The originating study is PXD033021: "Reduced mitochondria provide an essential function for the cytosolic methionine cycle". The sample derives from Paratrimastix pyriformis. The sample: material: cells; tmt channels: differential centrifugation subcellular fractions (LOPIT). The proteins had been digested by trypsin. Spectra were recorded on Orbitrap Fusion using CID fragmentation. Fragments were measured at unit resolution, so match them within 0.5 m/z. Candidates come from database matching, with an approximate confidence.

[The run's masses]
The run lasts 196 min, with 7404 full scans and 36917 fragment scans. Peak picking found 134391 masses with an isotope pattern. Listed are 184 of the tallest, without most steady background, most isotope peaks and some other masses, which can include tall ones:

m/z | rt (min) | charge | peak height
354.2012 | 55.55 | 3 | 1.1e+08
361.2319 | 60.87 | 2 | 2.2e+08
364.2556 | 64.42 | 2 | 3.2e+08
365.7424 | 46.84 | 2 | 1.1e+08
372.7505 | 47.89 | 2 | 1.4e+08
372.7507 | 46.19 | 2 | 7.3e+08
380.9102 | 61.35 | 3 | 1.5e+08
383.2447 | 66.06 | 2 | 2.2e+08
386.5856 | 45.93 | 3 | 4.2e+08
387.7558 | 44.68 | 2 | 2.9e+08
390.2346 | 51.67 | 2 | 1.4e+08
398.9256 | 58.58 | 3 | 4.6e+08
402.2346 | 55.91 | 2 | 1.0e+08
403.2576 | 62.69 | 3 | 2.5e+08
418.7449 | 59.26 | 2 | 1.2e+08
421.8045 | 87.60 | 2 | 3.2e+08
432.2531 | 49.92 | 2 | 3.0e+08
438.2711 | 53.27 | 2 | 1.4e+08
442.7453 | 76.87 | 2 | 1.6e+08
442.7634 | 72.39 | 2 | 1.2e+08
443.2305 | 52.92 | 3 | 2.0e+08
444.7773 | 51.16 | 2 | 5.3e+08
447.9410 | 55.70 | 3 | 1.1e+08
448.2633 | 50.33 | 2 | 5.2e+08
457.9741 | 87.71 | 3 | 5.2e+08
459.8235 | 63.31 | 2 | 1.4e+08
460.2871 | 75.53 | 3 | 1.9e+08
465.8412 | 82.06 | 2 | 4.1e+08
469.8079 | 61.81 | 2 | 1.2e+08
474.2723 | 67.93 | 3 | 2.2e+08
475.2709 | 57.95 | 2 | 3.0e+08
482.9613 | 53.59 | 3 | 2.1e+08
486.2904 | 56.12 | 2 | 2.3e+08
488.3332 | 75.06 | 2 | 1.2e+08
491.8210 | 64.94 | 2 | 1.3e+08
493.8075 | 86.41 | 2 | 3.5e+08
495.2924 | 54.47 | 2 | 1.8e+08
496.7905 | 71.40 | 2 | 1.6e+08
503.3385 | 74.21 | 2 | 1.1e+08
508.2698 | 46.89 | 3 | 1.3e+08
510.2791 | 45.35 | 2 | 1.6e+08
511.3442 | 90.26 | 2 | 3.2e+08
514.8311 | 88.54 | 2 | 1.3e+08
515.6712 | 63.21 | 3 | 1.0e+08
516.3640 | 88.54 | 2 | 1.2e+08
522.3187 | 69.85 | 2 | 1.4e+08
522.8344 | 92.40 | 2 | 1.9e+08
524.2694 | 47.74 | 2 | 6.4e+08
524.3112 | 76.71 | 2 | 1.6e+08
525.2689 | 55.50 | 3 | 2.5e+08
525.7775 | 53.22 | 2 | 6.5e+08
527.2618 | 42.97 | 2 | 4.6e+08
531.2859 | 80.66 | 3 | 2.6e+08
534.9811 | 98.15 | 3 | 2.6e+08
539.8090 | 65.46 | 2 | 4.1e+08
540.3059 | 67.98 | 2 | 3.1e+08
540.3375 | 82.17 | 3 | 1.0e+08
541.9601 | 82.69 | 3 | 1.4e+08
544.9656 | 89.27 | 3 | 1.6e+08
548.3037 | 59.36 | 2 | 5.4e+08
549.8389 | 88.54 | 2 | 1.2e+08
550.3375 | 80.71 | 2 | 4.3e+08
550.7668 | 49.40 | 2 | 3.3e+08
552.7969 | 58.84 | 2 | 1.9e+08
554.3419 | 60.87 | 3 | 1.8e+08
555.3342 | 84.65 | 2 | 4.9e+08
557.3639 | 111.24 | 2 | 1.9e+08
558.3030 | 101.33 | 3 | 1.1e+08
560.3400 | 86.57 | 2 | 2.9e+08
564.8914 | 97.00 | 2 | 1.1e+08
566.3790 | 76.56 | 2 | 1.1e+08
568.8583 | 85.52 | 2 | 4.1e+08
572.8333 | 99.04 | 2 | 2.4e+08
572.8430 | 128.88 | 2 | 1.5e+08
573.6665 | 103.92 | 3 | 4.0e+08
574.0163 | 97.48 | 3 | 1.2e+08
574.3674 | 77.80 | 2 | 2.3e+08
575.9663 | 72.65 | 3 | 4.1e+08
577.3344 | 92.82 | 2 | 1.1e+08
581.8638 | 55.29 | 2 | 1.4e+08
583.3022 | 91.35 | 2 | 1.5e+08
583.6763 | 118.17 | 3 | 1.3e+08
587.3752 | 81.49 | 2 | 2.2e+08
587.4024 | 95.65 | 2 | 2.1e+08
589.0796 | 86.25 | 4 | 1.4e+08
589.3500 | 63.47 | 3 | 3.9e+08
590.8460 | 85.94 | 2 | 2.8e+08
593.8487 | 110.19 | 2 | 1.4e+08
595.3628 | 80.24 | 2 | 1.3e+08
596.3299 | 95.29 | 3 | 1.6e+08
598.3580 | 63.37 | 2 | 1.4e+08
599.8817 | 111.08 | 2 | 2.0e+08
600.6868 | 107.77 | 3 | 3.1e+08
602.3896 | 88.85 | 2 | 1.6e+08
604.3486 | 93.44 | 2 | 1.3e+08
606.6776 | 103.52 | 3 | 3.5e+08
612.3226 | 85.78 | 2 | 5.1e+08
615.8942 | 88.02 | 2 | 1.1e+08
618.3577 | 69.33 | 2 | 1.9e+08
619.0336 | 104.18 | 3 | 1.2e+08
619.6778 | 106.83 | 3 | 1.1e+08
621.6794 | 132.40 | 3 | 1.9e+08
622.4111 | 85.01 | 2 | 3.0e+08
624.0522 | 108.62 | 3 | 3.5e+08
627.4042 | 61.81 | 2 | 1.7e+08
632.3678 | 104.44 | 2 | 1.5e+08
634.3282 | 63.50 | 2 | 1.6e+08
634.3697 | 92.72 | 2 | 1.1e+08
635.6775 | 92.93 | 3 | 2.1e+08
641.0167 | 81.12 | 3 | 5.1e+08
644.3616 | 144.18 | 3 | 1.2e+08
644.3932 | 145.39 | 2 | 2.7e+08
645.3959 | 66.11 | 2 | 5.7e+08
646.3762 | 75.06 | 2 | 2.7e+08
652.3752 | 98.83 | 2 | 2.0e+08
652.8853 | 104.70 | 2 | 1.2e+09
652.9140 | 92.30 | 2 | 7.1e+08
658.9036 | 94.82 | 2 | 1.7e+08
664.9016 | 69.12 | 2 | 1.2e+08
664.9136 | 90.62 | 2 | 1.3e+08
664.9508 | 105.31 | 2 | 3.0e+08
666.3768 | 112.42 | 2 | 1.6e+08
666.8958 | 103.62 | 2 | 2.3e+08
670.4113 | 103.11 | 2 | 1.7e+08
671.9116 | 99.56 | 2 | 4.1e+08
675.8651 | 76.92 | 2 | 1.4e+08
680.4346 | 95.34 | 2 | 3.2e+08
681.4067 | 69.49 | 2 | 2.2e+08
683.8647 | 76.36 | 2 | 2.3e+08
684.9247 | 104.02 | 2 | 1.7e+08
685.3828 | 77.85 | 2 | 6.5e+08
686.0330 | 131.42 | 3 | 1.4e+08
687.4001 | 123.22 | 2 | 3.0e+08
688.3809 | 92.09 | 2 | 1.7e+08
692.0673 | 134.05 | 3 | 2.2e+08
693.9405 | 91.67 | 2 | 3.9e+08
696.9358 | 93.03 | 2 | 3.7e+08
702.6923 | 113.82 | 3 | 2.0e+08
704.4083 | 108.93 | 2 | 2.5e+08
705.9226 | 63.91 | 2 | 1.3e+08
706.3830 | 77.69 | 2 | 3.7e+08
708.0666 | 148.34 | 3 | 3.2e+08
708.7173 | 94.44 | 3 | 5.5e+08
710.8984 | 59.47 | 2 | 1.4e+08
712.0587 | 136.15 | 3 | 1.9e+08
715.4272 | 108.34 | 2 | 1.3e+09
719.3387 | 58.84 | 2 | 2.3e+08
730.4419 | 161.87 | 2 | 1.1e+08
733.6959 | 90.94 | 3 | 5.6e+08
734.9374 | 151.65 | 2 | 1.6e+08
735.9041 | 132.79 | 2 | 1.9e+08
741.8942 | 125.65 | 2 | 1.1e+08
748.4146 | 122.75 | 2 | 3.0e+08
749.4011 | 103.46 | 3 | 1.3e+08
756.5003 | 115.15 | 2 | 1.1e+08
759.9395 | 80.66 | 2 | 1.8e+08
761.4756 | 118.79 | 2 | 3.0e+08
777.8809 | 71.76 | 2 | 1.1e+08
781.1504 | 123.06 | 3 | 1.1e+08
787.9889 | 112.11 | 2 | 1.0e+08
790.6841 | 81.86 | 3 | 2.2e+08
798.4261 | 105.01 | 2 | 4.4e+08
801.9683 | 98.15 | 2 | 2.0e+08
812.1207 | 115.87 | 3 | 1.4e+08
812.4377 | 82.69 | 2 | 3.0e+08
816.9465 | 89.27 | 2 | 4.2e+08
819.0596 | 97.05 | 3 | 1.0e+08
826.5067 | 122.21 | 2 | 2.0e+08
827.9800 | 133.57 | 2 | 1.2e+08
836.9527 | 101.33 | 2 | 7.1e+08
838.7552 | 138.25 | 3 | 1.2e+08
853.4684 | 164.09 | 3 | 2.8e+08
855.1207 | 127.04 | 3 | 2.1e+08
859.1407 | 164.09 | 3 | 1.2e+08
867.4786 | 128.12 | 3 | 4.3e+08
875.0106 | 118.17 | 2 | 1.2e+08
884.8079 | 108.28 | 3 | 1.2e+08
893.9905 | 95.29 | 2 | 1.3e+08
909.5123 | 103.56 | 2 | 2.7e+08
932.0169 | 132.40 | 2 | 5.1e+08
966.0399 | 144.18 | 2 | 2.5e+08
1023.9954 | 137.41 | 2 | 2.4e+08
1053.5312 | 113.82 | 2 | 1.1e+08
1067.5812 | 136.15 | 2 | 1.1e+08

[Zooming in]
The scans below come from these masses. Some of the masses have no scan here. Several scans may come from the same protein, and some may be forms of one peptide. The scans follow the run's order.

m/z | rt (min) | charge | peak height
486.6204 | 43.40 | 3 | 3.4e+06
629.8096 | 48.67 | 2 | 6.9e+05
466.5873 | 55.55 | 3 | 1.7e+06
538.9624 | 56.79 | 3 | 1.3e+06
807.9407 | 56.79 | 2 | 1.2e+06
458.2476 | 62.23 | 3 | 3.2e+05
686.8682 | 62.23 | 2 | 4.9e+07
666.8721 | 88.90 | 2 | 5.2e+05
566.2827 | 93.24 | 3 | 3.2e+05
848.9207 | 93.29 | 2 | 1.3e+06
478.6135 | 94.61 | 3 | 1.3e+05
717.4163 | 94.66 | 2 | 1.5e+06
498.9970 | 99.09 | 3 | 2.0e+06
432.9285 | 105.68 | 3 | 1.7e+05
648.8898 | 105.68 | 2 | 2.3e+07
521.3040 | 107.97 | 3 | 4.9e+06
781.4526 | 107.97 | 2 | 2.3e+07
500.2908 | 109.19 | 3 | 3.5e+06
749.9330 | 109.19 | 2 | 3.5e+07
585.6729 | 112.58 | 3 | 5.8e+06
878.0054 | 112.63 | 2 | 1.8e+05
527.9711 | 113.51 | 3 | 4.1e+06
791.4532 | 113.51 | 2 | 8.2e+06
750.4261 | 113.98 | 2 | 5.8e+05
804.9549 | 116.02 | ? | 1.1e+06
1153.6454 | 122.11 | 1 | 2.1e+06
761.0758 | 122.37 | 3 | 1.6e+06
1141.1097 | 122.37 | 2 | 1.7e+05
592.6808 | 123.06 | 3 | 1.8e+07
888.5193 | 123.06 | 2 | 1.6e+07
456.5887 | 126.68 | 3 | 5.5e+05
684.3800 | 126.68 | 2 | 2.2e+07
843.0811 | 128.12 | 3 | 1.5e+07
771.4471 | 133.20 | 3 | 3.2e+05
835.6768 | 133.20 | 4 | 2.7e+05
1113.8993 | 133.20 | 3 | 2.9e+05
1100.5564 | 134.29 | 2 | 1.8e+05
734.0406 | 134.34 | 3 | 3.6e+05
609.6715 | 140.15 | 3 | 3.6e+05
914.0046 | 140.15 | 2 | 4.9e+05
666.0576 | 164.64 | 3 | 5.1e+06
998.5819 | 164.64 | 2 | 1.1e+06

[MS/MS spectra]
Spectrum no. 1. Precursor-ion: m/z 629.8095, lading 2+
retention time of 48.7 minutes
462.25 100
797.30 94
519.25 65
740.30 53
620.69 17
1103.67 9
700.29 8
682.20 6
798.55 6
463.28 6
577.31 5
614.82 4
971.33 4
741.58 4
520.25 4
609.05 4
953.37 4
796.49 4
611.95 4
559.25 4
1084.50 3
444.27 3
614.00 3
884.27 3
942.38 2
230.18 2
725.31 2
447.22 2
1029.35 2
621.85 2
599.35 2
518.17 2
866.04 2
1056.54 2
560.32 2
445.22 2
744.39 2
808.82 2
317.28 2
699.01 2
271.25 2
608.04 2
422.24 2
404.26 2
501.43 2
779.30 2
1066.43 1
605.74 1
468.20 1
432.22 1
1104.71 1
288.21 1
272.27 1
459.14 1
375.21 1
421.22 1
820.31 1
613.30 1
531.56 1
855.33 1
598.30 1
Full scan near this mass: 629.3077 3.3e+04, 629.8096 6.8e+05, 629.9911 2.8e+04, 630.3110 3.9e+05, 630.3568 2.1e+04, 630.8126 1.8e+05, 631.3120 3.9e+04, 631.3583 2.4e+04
Fragment annotation:
288.21  y2
375.21  y3
462.25  y4
577.31  y5
740.30  y6
942.38  y8
519.25  b3
682.20  b4
797.30  b5
884.27  b6
971.33  b7
1084.50  b8
444.27  y4-H2O
559.25  y5-H2O
953.37  b7-H2O
620.69  precursor-H2O^2
463.28  y4+i
520.25  b3+i
Peptide matches: {"[TMT6plex]-SSDYN[Deamidated]SSIR": 0.99}
From: E3 ubiquitin-protein ligase HERC2 (PAPYR_6903, A0ABQ8UH86)

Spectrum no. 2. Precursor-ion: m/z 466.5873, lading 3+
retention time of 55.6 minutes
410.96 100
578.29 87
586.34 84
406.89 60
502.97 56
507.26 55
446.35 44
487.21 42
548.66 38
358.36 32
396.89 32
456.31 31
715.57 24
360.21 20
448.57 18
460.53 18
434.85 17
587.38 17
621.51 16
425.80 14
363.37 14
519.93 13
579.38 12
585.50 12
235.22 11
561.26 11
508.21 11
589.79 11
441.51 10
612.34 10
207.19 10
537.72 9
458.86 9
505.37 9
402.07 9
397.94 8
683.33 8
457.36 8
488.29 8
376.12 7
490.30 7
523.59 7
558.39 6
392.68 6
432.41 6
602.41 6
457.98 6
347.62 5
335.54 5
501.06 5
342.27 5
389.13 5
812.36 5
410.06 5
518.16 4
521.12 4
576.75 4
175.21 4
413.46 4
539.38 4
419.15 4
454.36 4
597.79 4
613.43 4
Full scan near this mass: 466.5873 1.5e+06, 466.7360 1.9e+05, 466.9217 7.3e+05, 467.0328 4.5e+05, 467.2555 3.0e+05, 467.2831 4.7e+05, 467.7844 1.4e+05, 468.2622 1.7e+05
Fragment annotation:
175.21  y1
360.21  y4
507.26  y5
578.29  y6
358.36  y7^2
812.36  y8
406.89  y8^2
456.31  y9^2
487.21  b3
586.34  b4
683.33  b5
410.96  b6^2
446.35  b7^2
519.93  b8^2
548.66  b9^2
576.75  b10^2
612.34  b11^2
490.30  y5-NH3
561.26  y6-NH3
558.39  a4
488.29  b3+i
508.21  y5+i
579.38  y6+i
587.38  b4+i
Peptide matches: {"[TMT6plex]-GAEVPHAFGGAR": 0.99}
From: E3 ubiquitin-protein ligase HERC2 (PAPYR_6903, A0ABQ8UH86)

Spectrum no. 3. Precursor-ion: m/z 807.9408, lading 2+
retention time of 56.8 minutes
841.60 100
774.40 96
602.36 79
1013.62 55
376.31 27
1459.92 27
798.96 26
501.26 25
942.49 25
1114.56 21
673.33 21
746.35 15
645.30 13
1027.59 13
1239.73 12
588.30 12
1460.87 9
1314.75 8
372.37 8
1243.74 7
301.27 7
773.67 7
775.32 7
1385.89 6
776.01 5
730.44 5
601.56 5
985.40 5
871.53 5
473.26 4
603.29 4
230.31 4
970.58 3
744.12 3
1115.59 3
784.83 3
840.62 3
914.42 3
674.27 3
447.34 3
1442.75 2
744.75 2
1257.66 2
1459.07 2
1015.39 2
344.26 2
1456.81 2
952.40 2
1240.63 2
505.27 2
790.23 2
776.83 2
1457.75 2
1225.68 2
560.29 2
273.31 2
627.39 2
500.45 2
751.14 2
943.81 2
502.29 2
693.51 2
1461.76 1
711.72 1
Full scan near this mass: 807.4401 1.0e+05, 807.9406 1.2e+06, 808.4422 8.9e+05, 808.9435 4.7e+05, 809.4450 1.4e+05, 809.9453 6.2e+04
Fragment annotation:
376.31  y1
505.27  y2
602.36  y3
673.33  y4
841.60  y6
970.58  y7
1027.59  y8
1114.56  y9
1243.74  y10
1314.75  y11
301.27  b1
372.37  b2
501.26  b3
588.30  b4
645.30  b5
774.40  b6
871.53  b7
942.49  b8
1013.62  b9
1239.73  b11
1225.68  y10-H2O
627.39  b5-H2O
273.31  a1
344.26  a2
473.26  a3
746.35  a6
914.42  a8
798.96  precursor-H2O^2
502.29  b3+i
603.29  y3+i
674.27  y4+i
775.32  b6+i
1115.59  y9+i
1240.63  b11+i
Peptide matches: {"[TMT6plex]-AAESGEPAAPEK[TMT6plex]": 0.99}
From: E3 ubiquitin-protein ligase HERC2 (PAPYR_6903, A0ABQ8UH86)

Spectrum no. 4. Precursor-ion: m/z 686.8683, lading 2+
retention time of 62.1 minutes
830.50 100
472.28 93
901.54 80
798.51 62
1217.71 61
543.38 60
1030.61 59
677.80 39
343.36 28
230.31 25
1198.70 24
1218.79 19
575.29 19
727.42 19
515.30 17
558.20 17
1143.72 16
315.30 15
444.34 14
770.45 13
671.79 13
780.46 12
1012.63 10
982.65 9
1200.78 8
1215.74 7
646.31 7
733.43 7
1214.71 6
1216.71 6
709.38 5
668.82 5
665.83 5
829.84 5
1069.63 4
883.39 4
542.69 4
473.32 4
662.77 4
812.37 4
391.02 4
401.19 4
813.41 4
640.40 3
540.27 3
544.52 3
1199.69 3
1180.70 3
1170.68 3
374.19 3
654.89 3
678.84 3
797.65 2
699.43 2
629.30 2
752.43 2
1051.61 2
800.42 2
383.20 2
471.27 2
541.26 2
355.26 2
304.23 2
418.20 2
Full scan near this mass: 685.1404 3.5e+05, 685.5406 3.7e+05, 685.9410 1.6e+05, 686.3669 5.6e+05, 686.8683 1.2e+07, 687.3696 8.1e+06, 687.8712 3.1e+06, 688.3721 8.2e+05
Fragment annotation:
304.23  y2
575.29  y5
646.31  y6
733.43  y7
830.50  y8
901.54  y9
1030.61  y10
343.36  b1
472.28  b2
543.38  b3
640.40  b4
727.42  b5
798.51  b6
982.65  b8
1069.63  b9
1198.70  b10
374.19  y3-NH3
629.30  y6-NH3
812.37  y8-H2O
1012.63  y10-H2O
780.46  b6-H2O
1051.61  b9-H2O
1180.70  b10-H2O
315.30  a1
444.34  a2
515.30  a3
770.45  a6
1170.68  a10
677.80  precursor-H2O^2
473.32  b2+i
544.52  b3+i
1199.69  b10+i
Peptide matches: {"[TMT6plex]-LEAPSAPSSER": 0.99}
From: E3 ubiquitin-protein ligase HERC2 (PAPYR_6903, A0ABQ8UH86)

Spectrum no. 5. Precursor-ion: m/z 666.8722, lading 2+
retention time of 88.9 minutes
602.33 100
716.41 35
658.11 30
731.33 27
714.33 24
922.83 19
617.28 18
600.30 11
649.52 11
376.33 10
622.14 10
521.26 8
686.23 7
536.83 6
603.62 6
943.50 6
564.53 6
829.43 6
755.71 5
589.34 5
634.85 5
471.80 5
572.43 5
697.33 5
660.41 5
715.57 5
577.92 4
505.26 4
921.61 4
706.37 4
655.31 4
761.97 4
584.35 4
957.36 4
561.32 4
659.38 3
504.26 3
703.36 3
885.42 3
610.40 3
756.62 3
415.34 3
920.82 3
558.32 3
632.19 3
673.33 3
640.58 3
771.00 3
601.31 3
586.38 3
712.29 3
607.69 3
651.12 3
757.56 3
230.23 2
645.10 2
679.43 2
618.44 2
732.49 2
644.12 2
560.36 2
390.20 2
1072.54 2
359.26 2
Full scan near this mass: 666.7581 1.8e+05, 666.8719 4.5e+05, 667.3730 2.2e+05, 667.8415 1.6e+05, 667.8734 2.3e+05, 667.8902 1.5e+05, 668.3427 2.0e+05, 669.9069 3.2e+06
Fragment annotation:
376.33  y1
505.26  y2
602.33  y3
716.41  y4
829.43  y5
943.50  y6
1072.54  y7
390.20  b3
504.26  b4
617.28  b5
731.33  b6
957.36  b8
359.26  y1-NH3
584.35  y3-H2O
600.30  b5-NH3
714.33  b6-NH3
589.34  a5
703.36  a6
658.11  precursor-H2O^2
601.31  b5-NH3+i
618.44  b5+i
732.49  b6+i
Peptide matches: {"LFENLNPEK[TMT6plex]": 0.99}
From: E3 ubiquitin-protein ligase HERC2 (PAPYR_6903, A0ABQ8UH86)

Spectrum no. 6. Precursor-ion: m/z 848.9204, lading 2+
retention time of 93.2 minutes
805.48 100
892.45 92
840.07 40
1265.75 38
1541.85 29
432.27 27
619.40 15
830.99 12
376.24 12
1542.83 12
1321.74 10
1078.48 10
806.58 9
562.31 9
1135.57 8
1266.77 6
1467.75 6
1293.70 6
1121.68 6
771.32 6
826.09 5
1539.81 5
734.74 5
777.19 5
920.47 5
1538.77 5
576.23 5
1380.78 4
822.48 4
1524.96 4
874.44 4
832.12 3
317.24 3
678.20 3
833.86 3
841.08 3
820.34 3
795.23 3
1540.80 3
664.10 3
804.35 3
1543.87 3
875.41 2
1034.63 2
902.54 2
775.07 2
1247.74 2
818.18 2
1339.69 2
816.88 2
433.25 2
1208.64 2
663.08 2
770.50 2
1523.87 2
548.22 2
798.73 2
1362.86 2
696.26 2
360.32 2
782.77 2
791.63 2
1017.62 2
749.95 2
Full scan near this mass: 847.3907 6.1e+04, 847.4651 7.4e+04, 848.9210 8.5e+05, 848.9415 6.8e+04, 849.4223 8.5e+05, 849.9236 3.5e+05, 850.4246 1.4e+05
Fragment annotation:
376.24  y1
562.31  y2
619.40  y3
805.48  y4
920.47  y5
1034.63  y6
1121.68  y7
1208.64  y8
1265.75  y9
1380.78  y10
317.24  b1
432.27  b2
576.23  b4
777.19  b6
892.45  b7
1078.48  b8
1135.57  b9
1321.74  b10
902.54  y5-H2O
1247.74  y9-H2O
874.44  b7-H2O
840.07  precursor-H2O^2
433.25  b2+i
806.58  y4+i
1266.77  y9+i
Peptide matches: {"[TMT6plex]-SDGSSNDWGWK[TMT6plex]": 0.99}
From: E3 ubiquitin-protein ligase HERC2 (PAPYR_6903, A0ABQ8UH86)

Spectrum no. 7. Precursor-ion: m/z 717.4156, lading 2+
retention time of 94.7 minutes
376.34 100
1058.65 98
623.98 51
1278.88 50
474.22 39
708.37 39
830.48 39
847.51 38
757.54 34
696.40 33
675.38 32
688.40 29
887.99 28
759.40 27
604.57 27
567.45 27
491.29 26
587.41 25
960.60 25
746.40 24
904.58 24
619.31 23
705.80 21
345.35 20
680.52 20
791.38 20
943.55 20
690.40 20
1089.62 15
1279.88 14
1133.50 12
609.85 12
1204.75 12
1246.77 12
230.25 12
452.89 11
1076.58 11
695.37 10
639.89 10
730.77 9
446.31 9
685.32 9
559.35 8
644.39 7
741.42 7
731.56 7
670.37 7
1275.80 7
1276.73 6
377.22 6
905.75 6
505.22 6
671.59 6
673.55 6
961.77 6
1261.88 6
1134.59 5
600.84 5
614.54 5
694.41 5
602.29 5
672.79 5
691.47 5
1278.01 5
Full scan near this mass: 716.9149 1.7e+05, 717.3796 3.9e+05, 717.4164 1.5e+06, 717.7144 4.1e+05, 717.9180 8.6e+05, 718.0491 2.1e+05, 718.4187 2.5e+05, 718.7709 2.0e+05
Fragment annotation:
376.34  y1
491.29  y2
604.57  y3
675.38  y4
746.40  y5
847.51  y6
960.60  y7
1089.62  y8
345.35  b1
474.22  b2
688.40  b4
759.40  b5
830.48  b6
943.55  b7
1058.65  b8
670.37  b4-H2O
741.42  b5-H2O
446.31  a2
559.35  a3
587.41  b3 or y3-NH3
708.37  precursor-H2O^2
377.22  y1+i
961.77  y7+i
Peptide matches: {"[TMT6plex]-DELTAAIDK[TMT6plex]": 0.99}
From: E3 ubiquitin-protein ligase HERC2 (PAPYR_6903, A0ABQ8UH86)

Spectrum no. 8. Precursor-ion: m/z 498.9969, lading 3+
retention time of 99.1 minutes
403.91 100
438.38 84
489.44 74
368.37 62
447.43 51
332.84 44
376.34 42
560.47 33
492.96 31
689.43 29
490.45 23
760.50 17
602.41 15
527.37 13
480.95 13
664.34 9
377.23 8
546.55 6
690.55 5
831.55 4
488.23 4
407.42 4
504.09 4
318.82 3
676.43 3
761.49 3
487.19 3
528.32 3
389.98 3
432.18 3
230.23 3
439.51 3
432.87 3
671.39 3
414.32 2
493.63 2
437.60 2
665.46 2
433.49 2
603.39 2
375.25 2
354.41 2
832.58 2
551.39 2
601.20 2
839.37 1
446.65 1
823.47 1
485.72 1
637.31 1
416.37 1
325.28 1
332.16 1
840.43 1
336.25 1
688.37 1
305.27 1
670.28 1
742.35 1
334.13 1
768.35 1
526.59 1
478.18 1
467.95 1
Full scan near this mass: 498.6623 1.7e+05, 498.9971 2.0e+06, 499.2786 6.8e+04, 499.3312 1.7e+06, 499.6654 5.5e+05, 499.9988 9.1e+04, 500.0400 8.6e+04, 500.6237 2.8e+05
Fragment annotation:
376.34  y1
489.44  y2
602.41  y3
689.43  y4
760.50  y5
831.55  y6
414.32  b2
527.37  b3
664.34  b4
332.84  b4^2
368.37  b5^2
403.91  b6^2
447.43  b7^2
560.47  b9^2
671.39  y4-H2O
438.38  b7-H2O^2
492.96  precursor-H2O^3
377.23  y1+i
490.45  y2+i
528.32  b3+i
603.39  y3+i
665.46  b4+i
690.55  y4+i
761.49  y5+i
832.58  y6+i
Peptide matches: {"[TMT6plex]-AILHAASLLK[TMT6plex]": 0.99}
From: E3 ubiquitin-protein ligase HERC2 (PAPYR_6903, A0ABQ8UH86)

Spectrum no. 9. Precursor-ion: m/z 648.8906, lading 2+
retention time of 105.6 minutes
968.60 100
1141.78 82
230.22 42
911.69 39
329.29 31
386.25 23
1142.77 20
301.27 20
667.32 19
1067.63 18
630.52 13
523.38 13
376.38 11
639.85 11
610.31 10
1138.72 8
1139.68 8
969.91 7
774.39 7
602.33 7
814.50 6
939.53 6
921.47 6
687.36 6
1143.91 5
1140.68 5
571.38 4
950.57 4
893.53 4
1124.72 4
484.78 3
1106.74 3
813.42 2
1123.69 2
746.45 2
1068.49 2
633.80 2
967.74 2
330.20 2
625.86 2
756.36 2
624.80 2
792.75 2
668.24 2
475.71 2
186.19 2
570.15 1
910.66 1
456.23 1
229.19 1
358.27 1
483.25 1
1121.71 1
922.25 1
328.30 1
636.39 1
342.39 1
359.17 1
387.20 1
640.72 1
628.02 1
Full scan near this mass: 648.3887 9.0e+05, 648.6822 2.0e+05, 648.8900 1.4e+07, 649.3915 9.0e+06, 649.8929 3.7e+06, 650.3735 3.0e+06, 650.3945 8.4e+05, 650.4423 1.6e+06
Fragment annotation:
376.38  y1
523.38  y2
610.31  y3
667.32  y4
814.50  y5
911.69  y6
968.60  y7
484.78  y7^2
329.29  b1
386.25  b2
630.52  b4
687.36  b5
774.39  b6
921.47  b7
950.57  y7-H2O
301.27  a1
602.33  a4
746.45  a6
639.85  precursor-H2O^2
387.20  b2+i
668.24  y4+i
Peptide matches: {"[TMT6plex]-VGPFGSFK[TMT6plex]": 0.99}
From: E3 ubiquitin-protein ligase HERC2 (PAPYR_6903, A0ABQ8UH86)

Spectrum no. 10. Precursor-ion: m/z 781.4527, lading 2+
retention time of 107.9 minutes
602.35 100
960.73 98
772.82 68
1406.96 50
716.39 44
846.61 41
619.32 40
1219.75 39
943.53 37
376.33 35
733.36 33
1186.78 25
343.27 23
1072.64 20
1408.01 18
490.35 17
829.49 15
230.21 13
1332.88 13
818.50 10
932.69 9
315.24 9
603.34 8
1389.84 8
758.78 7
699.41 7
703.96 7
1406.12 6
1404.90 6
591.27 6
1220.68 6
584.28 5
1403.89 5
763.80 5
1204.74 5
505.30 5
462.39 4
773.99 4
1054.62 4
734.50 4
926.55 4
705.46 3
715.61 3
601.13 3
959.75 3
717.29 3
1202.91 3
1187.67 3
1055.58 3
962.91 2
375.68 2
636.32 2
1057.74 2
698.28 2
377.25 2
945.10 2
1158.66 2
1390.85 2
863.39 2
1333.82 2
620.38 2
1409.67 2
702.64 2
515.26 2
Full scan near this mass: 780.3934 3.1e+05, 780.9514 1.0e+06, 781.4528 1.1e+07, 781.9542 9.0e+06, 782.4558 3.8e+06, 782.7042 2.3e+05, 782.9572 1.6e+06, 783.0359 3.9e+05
Compared with scan 5, this peptide measures about 229.16 Da heavier. The peaks in common include that scan's y1, y2, y3, y4, y5, y6 and y7. Moved by the same mass: scan 5's b3 to 619.32, b4 to 733.36, b5 to 846.61, b6 to 960.73, b8 to 1186.78.
Fragment annotation:
376.33  y1
505.30  y2
602.35  y3
716.39  y4
829.49  y5
943.53  y6
1072.64  y7
1219.75  y8
343.27  b1
490.35  b2
619.32  b3
733.36  b4
846.61  b5
960.73  b6
1057.74  b7
1186.78  b8
699.41  y4-NH3
926.55  y6-NH3
1054.62  y7-H2O
315.24  a1
462.39  a2
705.46  a4
818.50  a5
1158.66  a8
772.82  precursor-H2O^2
377.25  y1+i
603.34  y3+i
620.38  b3+i
717.29  y4+i
734.50  b4+i
1187.67  b8+i
1220.68  y8+i
Peptide matches: {"[TMT6plex]-LFENLNPEK[TMT6plex]": 0.99}
From: E3 ubiquitin-protein ligase HERC2 (PAPYR_6903, A0ABQ8UH86)

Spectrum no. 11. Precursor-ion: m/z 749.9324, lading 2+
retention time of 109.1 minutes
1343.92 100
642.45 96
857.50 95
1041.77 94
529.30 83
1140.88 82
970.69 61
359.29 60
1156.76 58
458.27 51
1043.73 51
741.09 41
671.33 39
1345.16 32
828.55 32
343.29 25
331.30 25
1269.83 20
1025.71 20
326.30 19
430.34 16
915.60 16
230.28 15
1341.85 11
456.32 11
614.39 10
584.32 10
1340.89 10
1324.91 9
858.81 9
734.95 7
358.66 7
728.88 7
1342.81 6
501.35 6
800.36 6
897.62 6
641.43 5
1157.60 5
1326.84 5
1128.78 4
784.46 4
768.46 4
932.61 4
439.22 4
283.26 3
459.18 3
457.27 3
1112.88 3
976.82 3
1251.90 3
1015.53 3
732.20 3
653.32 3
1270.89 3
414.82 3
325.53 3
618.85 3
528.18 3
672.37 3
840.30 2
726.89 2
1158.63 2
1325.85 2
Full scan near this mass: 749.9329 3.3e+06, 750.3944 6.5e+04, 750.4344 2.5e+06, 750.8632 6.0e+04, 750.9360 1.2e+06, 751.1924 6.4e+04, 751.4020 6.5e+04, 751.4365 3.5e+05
Fragment annotation:
343.29  y3
456.32  y4
584.32  y5
671.33  y6
857.50  y7
970.69  y8
1041.77  y9
1140.88  y10
359.29  b1
458.27  b2
529.30  b3
642.45  b4
828.55  b5
915.60  b6
1043.73  b7
1156.76  b8
1324.91  b10
326.30  y3-NH3
897.62  b6-H2O
1025.71  b7-H2O
331.30  a1
430.34  a2
501.35  a3
614.39  a4
1128.78  a8
741.09  precursor-H2O^2
457.27  y4+i
459.18  b2+i
672.37  y6+i
1157.60  b8+i
1325.85  b10+i
Peptide matches: {"[TMT6plex]-EVAIWSQIPAR": 0.99}
From: E3 ubiquitin-protein ligase HERC2 (PAPYR_6903, A0ABQ8UH86)

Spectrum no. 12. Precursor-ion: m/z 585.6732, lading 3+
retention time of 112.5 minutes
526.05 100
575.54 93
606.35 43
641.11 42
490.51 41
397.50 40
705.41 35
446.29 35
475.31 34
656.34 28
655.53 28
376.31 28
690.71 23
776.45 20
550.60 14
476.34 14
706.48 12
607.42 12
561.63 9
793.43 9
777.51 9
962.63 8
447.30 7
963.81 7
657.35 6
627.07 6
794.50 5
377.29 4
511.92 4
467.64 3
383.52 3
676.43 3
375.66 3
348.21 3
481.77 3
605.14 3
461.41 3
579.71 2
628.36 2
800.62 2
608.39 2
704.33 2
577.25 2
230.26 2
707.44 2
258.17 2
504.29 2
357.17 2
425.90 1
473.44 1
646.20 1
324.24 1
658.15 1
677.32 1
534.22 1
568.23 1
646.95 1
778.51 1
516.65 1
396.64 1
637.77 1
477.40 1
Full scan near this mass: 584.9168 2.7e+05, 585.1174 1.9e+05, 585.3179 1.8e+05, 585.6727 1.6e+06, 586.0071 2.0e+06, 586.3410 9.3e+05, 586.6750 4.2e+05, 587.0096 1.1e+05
Fragment annotation:
376.31  y1
475.31  y2
606.35  y3
705.41  y4
776.45  y5
962.63  y6
550.60  y7^2
655.53  y9^2
446.29  b2
656.34  b4
793.43  b5
397.50  b5^2
490.51  b6^2
526.05  b7^2
575.54  b8^2
641.11  b9^2
690.71  b10^2
628.36  a4
377.29  y1+i
447.30  b2+i
476.34  y2+i
607.42  y3+i
657.35  b4+i
706.48  y4+i
777.51  y5+i
794.50  b5+i
Peptide matches: {"[TMT6plex]-TDPIHWAVMVK[TMT6plex]": 0.99}
From: E3 ubiquitin-protein ligase HERC2 (PAPYR_6903, A0ABQ8UH86)

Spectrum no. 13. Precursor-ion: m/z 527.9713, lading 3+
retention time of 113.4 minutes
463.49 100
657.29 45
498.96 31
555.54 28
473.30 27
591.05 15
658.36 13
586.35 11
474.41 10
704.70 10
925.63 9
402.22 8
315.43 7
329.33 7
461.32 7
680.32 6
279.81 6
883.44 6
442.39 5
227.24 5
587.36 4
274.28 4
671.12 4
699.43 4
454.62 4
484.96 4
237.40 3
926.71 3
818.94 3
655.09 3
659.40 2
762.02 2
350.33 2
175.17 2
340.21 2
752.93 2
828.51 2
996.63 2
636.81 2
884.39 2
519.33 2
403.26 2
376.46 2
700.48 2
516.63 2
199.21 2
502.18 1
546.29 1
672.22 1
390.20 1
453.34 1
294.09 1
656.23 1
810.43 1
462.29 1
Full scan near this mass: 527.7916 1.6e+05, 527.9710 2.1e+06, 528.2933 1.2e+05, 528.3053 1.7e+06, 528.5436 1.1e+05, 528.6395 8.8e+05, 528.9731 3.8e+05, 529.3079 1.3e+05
Fragment annotation:
175.17  y1
274.28  y2
402.22  y3
473.30  y4
586.35  y5
699.43  y6
350.33  y6^2
828.51  y7
925.63  y8
463.49  y8^2
390.20  b1
461.32  b2
657.29  b4
883.44  b6
442.39  b6^2
498.96  b7^2
555.54  b8^2
591.05  b9^2
655.09  b10^2
704.70  b11^2
403.26  y3+i
462.29  b2+i
474.41  y4+i
587.36  y5+i
658.36  b4+i
700.48  y6+i
884.39  b6+i
926.71  y8+i
Peptide matches: {"[TMT6plex]-C[Carbamidomethyl]APVPEILAQVR": 0.99}
From: E3 ubiquitin-protein ligase HERC2 (PAPYR_6903, A0ABQ8UH86)

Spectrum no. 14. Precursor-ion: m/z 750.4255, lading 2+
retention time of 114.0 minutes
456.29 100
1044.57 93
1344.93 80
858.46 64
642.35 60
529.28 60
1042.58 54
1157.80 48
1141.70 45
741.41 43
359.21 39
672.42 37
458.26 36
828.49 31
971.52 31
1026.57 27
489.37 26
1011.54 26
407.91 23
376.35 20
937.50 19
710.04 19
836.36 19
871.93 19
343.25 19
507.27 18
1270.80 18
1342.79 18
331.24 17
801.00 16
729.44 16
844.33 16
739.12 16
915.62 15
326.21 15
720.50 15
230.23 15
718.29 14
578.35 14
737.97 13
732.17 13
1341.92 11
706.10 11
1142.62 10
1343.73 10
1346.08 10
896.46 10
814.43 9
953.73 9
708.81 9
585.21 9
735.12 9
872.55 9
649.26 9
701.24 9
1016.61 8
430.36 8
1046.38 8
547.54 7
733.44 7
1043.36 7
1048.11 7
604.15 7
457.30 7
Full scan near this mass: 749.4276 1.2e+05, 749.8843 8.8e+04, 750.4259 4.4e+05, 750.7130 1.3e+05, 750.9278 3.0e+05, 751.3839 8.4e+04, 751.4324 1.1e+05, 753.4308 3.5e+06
Against scan 11, the neutral mass is about 0.99 Da heavier. The peaks in common include scan 11's b1, b2, b3, b4, b5, b6, y3 and y4.
Fragment annotation:
343.25  y3
456.29  y4
585.21  y5
672.42  y6
858.46  y7
971.52  y8
1042.58  y9
1141.70  y10
359.21  b1
458.26  b2
529.28  b3
642.35  b4
828.49  b5
915.62  b6
1044.57  b7
326.21  y3-NH3
1026.57  b7-H2O
331.24  a1
430.36  a2
1016.61  a7
741.41  precursor-H2O^2
457.30  y4+i
1142.62  y10+i
Peptide matches: {"[TMT6plex]-EVAIWSQ[Deamidated]IPAR": 0.99}
From: E3 ubiquitin-protein ligase HERC2 (PAPYR_6903, A0ABQ8UH86)

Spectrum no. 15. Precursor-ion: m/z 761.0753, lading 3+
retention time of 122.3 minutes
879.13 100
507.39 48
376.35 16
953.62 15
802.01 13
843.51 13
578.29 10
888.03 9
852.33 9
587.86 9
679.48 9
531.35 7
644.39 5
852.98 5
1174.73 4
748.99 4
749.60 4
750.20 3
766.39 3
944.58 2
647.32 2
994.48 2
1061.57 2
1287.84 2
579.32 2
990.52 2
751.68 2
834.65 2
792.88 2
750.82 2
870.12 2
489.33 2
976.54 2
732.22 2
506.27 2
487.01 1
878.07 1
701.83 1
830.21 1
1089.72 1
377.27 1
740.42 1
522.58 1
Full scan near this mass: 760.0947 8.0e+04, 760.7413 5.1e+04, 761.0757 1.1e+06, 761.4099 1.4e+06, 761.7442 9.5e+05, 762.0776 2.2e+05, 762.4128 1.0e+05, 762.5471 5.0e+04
Fragment annotation:
376.35  y1
507.39  y2
578.29  y3
679.48  y4
994.48  y7
647.32  b5
1061.57  b9
1174.73  b10
587.86  b10^2
1287.84  b11
644.39  b11^2
766.39  b13^2
802.01  b14^2
852.33  b15^2
888.03  b16^2
953.62  b17^2
843.51  b15-H2O^2
879.13  b16-H2O^2
944.58  b17-H2O^2
377.27  y1+i
579.32  y3+i
Peptide matches: {"[TMT6plex]-SSSGVNTQAILDEATAMK[TMT6plex]": 0.99}
From: E3 ubiquitin-protein ligase HERC2 (PAPYR_6903, A0ABQ8UH86)

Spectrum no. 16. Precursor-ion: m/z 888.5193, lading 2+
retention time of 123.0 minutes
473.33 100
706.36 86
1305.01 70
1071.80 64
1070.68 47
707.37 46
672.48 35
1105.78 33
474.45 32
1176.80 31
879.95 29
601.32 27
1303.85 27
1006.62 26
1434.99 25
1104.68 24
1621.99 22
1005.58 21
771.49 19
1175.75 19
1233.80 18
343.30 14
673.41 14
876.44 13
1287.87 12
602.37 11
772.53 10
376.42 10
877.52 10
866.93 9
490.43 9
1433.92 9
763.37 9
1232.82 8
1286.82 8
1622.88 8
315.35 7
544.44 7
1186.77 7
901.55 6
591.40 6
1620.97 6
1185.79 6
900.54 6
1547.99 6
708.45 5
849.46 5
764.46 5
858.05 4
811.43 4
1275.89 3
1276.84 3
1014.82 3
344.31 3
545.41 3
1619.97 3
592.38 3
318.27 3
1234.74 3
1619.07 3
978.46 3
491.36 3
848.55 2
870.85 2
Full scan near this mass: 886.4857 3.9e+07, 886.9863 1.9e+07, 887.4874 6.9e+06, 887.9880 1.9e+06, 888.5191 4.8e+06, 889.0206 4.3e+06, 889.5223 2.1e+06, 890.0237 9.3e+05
Fragment annotation:
376.42  y1
473.33  y2
544.44  y3
601.32  y4
672.48  y5
771.49  y6
900.54  y7
1070.68  y9
1185.79  y10
1286.82  y11
1433.92  y12
343.30  b1
490.43  b2
591.40  b3
706.36  b4
763.37  b5
876.44  b6
1005.58  b7
1104.68  b8
1175.75  b9
1232.82  b10
1303.85  b11
315.35  a1
848.55  a6
474.45  y2+i
491.36  b2+i
545.41  y3+i
592.38  b3+i
602.37  y4+i
673.41  y5+i
707.37  b4+i
764.46  b5+i
772.53  y6+i
Peptide matches: {"[TMT6plex]-IFTDGLEVAGAPK[TMT6plex]": 0.99}
From: E3 ubiquitin-protein ligase HERC2 (PAPYR_6903, A0ABQ8UH86)

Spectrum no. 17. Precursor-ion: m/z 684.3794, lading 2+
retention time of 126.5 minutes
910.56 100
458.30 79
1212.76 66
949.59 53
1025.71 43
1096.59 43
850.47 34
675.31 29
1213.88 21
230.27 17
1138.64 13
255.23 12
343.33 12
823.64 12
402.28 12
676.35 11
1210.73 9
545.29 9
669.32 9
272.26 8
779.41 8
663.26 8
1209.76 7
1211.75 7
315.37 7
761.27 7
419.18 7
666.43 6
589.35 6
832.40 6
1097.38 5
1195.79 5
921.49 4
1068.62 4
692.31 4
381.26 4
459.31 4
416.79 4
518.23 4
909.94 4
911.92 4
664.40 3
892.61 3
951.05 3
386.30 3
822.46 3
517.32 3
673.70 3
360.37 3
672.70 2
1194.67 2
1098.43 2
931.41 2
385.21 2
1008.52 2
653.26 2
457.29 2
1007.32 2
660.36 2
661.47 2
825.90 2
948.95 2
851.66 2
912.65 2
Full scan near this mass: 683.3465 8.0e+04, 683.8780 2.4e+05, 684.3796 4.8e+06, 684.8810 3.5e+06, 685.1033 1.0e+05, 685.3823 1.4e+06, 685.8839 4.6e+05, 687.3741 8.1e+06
Fragment annotation:
272.26  y2
419.18  y3
518.23  y4
589.35  y5
823.64  y7
910.56  y8
1025.71  y9
343.33  b1
458.30  b2
545.29  b3
692.31  b4
779.41  b5
850.47  b6
949.59  b7
1096.59  b8
255.23  y2-NH3
402.28  y3-NH3
892.61  y8-H2O
1008.52  y9-NH3
832.40  b6-H2O
315.37  a1
517.32  a3
822.46  a6
1068.62  a8
675.31  precursor-H2O^2
459.31  b2+i
851.66  b6+i
Peptide matches: {"[TMT6plex]-LDSFSAVFPR": 0.99}
From: E3 ubiquitin-protein ligase HERC2 (PAPYR_6903, A0ABQ8UH86)

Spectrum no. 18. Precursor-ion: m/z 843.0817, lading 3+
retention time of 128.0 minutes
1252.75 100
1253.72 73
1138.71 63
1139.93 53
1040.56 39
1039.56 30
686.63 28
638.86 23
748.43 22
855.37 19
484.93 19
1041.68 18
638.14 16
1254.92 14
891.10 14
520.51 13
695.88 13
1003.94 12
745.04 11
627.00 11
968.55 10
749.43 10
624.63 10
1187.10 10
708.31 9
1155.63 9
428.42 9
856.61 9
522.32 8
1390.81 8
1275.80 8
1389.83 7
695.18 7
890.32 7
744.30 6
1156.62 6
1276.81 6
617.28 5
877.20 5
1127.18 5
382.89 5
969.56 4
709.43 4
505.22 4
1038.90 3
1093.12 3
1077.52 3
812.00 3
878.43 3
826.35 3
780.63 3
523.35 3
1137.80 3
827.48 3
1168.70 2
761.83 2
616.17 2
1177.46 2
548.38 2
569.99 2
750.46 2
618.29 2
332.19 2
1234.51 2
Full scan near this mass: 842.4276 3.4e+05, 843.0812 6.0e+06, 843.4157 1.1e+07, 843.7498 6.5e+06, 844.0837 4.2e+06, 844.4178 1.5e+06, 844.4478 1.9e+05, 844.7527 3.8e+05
Fragment annotation:
522.32  y4
748.43  y6
1040.56  y8
1155.63  y9
1252.75  y10
627.00  y10^2
1389.83  y11
745.04  y12^2
780.63  y13^2
548.38  b3
708.31  b4
855.37  b5
428.42  b5^2
968.55  b6
484.93  b6^2
1039.56  b7
1138.71  b8
1275.80  b9
1003.94  b15^2
505.22  y4-NH3
523.35  y4+i
709.43  b4+i
749.43  y6+i
969.56  b6+i
1041.68  y8+i
1156.62  y9+i
1253.72  y10+i
1276.81  b9+i
Peptide matches: {"[TMT6plex]-NFGC[Carbamidomethyl]FLAVHPDYEPEFVTR": 0.99}
From: E3 ubiquitin-protein ligase HERC2 (PAPYR_6903, A0ABQ8UH86)

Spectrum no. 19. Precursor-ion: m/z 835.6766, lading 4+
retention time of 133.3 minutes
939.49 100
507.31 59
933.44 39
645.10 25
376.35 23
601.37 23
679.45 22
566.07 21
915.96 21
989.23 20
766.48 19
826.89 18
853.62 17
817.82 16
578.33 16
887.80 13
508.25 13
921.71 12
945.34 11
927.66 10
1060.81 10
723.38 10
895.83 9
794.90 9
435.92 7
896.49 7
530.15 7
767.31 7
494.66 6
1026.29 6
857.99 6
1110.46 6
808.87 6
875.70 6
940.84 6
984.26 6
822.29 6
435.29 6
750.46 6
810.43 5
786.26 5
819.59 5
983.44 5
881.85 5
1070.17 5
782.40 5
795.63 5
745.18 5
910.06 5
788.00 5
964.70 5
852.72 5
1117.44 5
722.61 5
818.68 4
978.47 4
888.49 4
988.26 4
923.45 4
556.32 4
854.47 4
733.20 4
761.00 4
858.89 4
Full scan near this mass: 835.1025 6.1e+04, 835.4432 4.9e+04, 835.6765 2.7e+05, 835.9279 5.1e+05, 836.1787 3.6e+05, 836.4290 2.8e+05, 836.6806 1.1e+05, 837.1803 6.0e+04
Relative to scan 15, this peptide measures about 1058.47 Da heavier. Recurring here: that scan's y1, y2, y3 and y4.
Fragment annotation:
376.35  y1
507.31  y2
578.33  y3
679.45  y4
750.46  y5
895.83  y15^2
939.49  y16^2
1070.17  y19^2
566.07  b9^2
645.10  b11^2
853.62  b16^2
1060.81  b20^2
766.48  b14-H2O^2
794.90  b15-H2O^2
508.25  y2+i
Peptide matches: {"[TMT6plex]-LM[Oxidation]SPANEAAASSSSGVNTQAILDEATAMK[TMT6plex]": 0.99}
From: E3 ubiquitin-protein ligase HERC2 (PAPYR_6903, A0ABQ8UH86)

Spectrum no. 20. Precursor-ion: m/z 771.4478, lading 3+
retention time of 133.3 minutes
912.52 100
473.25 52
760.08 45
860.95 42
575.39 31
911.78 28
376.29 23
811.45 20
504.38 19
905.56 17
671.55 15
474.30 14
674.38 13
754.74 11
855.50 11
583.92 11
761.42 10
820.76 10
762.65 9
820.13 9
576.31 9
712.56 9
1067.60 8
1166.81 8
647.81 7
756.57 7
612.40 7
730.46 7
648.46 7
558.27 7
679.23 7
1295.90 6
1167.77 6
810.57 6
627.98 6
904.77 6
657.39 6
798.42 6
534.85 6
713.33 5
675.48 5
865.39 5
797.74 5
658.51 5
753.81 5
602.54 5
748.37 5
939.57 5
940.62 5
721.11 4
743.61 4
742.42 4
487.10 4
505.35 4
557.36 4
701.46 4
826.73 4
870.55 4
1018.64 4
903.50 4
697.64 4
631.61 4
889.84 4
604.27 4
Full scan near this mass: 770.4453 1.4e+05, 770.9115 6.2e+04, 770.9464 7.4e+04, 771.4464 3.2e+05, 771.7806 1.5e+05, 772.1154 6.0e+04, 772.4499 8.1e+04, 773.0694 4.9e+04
Fragment annotation:
376.29  y1
504.38  y2
575.39  y3
674.38  y4
761.42  y5
1018.64  y7
1067.60  b8
1166.81  b9
583.92  b9^2
612.40  b10^2
712.56  b12^2
820.13  b14^2
557.36  y3-H2O
657.39  y4-NH3
860.95  b15-H2O^2
855.50  a6
505.35  y2+i
576.31  y3+i
675.48  y4+i
1167.77  b9+i
Peptide matches: {"[TMT6plex]-LSQIPDALVGAEQSVAQK[TMT6plex]": 0.99}
From: E3 ubiquitin-protein ligase HERC2 (PAPYR_6903, A0ABQ8UH86)

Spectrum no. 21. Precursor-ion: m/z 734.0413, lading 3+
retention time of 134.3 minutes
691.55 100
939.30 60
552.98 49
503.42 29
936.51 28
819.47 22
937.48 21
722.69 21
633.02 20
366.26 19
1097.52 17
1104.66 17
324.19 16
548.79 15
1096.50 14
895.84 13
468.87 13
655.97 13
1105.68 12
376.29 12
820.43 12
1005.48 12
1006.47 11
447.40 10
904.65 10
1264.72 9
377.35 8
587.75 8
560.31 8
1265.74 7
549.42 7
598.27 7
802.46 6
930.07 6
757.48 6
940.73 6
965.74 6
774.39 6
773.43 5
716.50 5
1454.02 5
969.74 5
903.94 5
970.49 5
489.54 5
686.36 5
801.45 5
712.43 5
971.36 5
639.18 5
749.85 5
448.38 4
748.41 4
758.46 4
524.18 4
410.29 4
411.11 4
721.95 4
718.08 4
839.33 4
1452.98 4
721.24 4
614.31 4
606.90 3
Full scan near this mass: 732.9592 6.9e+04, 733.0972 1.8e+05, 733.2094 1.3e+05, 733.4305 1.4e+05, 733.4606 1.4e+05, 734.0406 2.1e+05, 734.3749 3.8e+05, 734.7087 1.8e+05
Fragment annotation:
324.19  y3
524.18  y5
639.18  y6
936.51  y9
468.87  y9^2
1096.50  y10
548.79  y10^2
598.27  y11^2
691.55  y12^2
748.41  b4
819.47  b5
1005.48  b6
503.42  b6^2
1104.66  b7
552.98  b7^2
1264.72  b8
633.02  b8^2
895.84  b13^2
939.30  b14^2
801.45  b5-H2O
802.46  b5-NH3
930.07  b14-H2O^2
820.43  b5+i
937.48  y9+i
1105.68  b7+i
1265.74  b8+i
Peptide matches: {"[TMT6plex]-QVQYAWVC[Carbamidomethyl]PSLDLSAPH": 0.99}
From: E3 ubiquitin-protein ligase HERC2 (PAPYR_6903, A0ABQ8UH86)

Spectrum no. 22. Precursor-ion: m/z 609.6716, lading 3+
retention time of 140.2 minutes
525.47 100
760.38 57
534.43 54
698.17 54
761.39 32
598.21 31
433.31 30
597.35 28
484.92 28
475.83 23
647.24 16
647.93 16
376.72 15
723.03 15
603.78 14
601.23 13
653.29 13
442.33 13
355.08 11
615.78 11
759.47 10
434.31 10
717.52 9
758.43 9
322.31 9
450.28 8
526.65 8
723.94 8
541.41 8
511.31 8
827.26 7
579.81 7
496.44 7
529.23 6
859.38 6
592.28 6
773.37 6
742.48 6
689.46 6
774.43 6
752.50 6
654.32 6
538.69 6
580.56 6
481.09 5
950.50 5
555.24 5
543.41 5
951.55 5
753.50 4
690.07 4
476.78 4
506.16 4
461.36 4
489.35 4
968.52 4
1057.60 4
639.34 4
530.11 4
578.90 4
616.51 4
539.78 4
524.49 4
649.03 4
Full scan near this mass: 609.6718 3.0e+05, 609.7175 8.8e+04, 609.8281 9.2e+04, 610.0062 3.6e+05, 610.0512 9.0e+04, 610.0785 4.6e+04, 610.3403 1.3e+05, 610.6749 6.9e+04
Fragment annotation:
322.31  y2
450.28  y3
597.35  y4
760.38  y5
859.38  y6
442.33  b2
653.29  b4
752.50  b5
376.72  b5^2
968.52  b7
484.92  b7^2
534.43  b8^2
615.78  b9^2
689.46  b10^2
475.83  b7-H2O^2
525.47  b8-H2O^2
511.31  a3
603.78  precursor-H2O^3
654.32  b4+i
761.39  y5+i
Peptide matches: {"[TMT6plex]-VIPNVDTVYFQFR": 0.99}
From: E3 ubiquitin-protein ligase HERC2 (PAPYR_6903, A0ABQ8UH86)

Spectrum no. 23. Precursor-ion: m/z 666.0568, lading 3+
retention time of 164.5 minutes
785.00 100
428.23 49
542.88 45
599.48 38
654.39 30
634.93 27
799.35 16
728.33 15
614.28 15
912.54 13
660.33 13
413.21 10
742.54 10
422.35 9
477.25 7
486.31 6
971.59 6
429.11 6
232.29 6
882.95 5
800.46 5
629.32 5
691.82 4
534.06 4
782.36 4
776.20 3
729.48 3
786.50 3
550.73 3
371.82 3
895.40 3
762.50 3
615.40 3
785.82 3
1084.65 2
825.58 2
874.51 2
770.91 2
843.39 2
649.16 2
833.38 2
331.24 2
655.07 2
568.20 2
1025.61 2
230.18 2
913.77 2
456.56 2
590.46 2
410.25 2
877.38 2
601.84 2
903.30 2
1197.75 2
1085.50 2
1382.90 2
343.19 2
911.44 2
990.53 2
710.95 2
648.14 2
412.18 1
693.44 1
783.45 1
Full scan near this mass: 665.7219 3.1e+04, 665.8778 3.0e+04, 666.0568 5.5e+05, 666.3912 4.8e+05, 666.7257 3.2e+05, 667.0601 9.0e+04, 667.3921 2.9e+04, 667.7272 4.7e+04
Fragment annotation:
331.24  y3
428.23  y4
614.28  y5
728.33  y6
799.35  y7
912.54  y8
1025.61  y9
343.19  b1
629.32  b5
742.54  b6
843.39  b7
422.35  b7^2
971.59  b8
486.31  b8^2
1084.65  b9
542.88  b9^2
1197.75  b10
599.48  b10^2
634.93  b11^2
691.82  b12^2
785.00  b13^2
833.38  b14^2
882.95  b15^2
782.36  y7-NH3
895.40  y8-NH3
477.25  b8-H2O^2
660.33  precursor-H2O^3
429.11  y4+i
615.40  y5+i
729.48  y6+i
783.45  y7-NH3+i
800.46  y7+i
1085.50  b9+i
Peptide matches: {"[TMT6plex]-LAGSALTQLLANWPVGR": 0.99}
From: E3 ubiquitin-protein ligase HERC2 (PAPYR_6903, A0ABQ8UH86)

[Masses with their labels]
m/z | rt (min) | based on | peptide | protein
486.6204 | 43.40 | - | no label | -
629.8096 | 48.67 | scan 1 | [TMT6plex]-SSDYN[Deamidated]SSIR | E3 ubiquitin-protein ligase HERC2 (A0ABQ8UH86)
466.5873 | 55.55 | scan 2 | [TMT6plex]-GAEVPHAFGGAR | E3 ubiquitin-protein ligase HERC2 (A0ABQ8UH86)
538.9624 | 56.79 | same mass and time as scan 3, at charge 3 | [TMT6plex]-AAESGEPAAPEK[TMT6plex] | E3 ubiquitin-protein ligase HERC2 (A0ABQ8UH86)
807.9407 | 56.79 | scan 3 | [TMT6plex]-AAESGEPAAPEK[TMT6plex] | E3 ubiquitin-protein ligase HERC2 (A0ABQ8UH86)
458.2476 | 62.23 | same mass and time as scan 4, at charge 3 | [TMT6plex]-LEAPSAPSSER | E3 ubiquitin-protein ligase HERC2 (A0ABQ8UH86)
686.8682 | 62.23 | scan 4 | [TMT6plex]-LEAPSAPSSER | E3 ubiquitin-protein ligase HERC2 (A0ABQ8UH86)
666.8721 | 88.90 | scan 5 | LFENLNPEK[TMT6plex] | E3 ubiquitin-protein ligase HERC2 (A0ABQ8UH86)
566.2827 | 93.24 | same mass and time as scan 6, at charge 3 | [TMT6plex]-SDGSSNDWGWK[TMT6plex] | E3 ubiquitin-protein ligase HERC2 (A0ABQ8UH86)
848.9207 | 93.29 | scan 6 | [TMT6plex]-SDGSSNDWGWK[TMT6plex] | E3 ubiquitin-protein ligase HERC2 (A0ABQ8UH86)
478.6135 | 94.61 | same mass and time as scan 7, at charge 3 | [TMT6plex]-DELTAAIDK[TMT6plex] | E3 ubiquitin-protein ligase HERC2 (A0ABQ8UH86)
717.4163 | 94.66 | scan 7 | [TMT6plex]-DELTAAIDK[TMT6plex] | E3 ubiquitin-protein ligase HERC2 (A0ABQ8UH86)
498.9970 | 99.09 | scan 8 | [TMT6plex]-AILHAASLLK[TMT6plex] | E3 ubiquitin-protein ligase HERC2 (A0ABQ8UH86)
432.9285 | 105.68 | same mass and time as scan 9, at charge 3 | [TMT6plex]-VGPFGSFK[TMT6plex] | E3 ubiquitin-protein ligase HERC2 (A0ABQ8UH86)
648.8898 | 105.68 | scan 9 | [TMT6plex]-VGPFGSFK[TMT6plex] | E3 ubiquitin-protein ligase HERC2 (A0ABQ8UH86)
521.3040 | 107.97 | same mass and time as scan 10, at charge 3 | [TMT6plex]-LFENLNPEK[TMT6plex] | E3 ubiquitin-protein ligase HERC2 (A0ABQ8UH86)
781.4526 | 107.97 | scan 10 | [TMT6plex]-LFENLNPEK[TMT6plex] | E3 ubiquitin-protein ligase HERC2 (A0ABQ8UH86)
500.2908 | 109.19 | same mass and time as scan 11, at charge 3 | [TMT6plex]-EVAIWSQIPAR | E3 ubiquitin-protein ligase HERC2 (A0ABQ8UH86)
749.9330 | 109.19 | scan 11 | [TMT6plex]-EVAIWSQIPAR | E3 ubiquitin-protein ligase HERC2 (A0ABQ8UH86)
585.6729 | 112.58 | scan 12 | [TMT6plex]-TDPIHWAVMVK[TMT6plex] | E3 ubiquitin-protein ligase HERC2 (A0ABQ8UH86)
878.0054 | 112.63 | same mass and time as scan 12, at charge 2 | [TMT6plex]-TDPIHWAVMVK[TMT6plex] | E3 ubiquitin-protein ligase HERC2 (A0ABQ8UH86)
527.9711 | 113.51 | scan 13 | [TMT6plex]-C[Carbamidomethyl]APVPEILAQVR | E3 ubiquitin-protein ligase HERC2 (A0ABQ8UH86)
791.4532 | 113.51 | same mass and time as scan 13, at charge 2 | [TMT6plex]-C[Carbamidomethyl]APVPEILAQVR | E3 ubiquitin-protein ligase HERC2 (A0ABQ8UH86)
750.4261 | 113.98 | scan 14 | [TMT6plex]-EVAIWSQ[Deamidated]IPAR | E3 ubiquitin-protein ligase HERC2 (A0ABQ8UH86)
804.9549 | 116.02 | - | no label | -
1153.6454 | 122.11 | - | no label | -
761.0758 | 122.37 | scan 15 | [TMT6plex]-SSSGVNTQAILDEATAMK[TMT6plex] | E3 ubiquitin-protein ligase HERC2 (A0ABQ8UH86)
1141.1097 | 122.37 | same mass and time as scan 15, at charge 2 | [TMT6plex]-SSSGVNTQAILDEATAMK[TMT6plex] | E3 ubiquitin-protein ligase HERC2 (A0ABQ8UH86)
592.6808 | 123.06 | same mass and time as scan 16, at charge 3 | [TMT6plex]-IFTDGLEVAGAPK[TMT6plex] | E3 ubiquitin-protein ligase HERC2 (A0ABQ8UH86)
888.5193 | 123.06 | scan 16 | [TMT6plex]-IFTDGLEVAGAPK[TMT6plex] | E3 ubiquitin-protein ligase HERC2 (A0ABQ8UH86)
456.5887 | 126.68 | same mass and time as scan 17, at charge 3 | [TMT6plex]-LDSFSAVFPR | E3 ubiquitin-protein ligase HERC2 (A0ABQ8UH86)
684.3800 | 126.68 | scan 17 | [TMT6plex]-LDSFSAVFPR | E3 ubiquitin-protein ligase HERC2 (A0ABQ8UH86)
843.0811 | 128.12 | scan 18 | [TMT6plex]-NFGC[Carbamidomethyl]FLAVHPDYEPEFVTR | E3 ubiquitin-protein ligase HERC2 (A0ABQ8UH86)
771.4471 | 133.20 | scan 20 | [TMT6plex]-LSQIPDALVGAEQSVAQK[TMT6plex] | E3 ubiquitin-protein ligase HERC2 (A0ABQ8UH86)
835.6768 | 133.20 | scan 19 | [TMT6plex]-LM[Oxidation]SPANEAAASSSSGVNTQAILDEATAMK[TMT6plex] | E3 ubiquitin-protein ligase HERC2 (A0ABQ8UH86)
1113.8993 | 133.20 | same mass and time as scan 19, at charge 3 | [TMT6plex]-LM[Oxidation]SPANEAAASSSSGVNTQAILDEATAMK[TMT6plex] | E3 ubiquitin-protein ligase HERC2 (A0ABQ8UH86)
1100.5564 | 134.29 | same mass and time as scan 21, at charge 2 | [TMT6plex]-QVQYAWVC[Carbamidomethyl]PSLDLSAPH | E3 ubiquitin-protein ligase HERC2 (A0ABQ8UH86)
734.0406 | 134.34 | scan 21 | [TMT6plex]-QVQYAWVC[Carbamidomethyl]PSLDLSAPH | E3 ubiquitin-protein ligase HERC2 (A0ABQ8UH86)
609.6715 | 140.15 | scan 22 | [TMT6plex]-VIPNVDTVYFQFR | E3 ubiquitin-protein ligase HERC2 (A0ABQ8UH86)
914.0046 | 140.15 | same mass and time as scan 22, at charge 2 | [TMT6plex]-VIPNVDTVYFQFR | E3 ubiquitin-protein ligase HERC2 (A0ABQ8UH86)
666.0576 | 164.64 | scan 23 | [TMT6plex]-LAGSALTQLLANWPVGR | E3 ubiquitin-protein ligase HERC2 (A0ABQ8UH86)
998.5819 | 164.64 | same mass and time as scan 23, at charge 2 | [TMT6plex]-LAGSALTQLLANWPVGR | E3 ubiquitin-protein ligase HERC2 (A0ABQ8UH86)

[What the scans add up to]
- Scans 1, 2, 3, 4, 5, 6, 7, 8, 9, 10, 11, 12, 13, 14, 15, 16, 17, 18, 19, 20, 21, 22 and 23: 21 peptides of E3 ubiquitin-protein ligase HERC2 (PAPYR_6903, A0ABQ8UH86). These scans cover residues 1820-1828, 1942-1954, 2170-2188, 2195-2206, 2301-2311, 2337-2346, 2385-2394, 2510-2526, 2558-2566, 2716-2727, 2771-2834, 3108-3116, 3128-3151, 3314-3325 and 3453-3482 of its 4214 residues.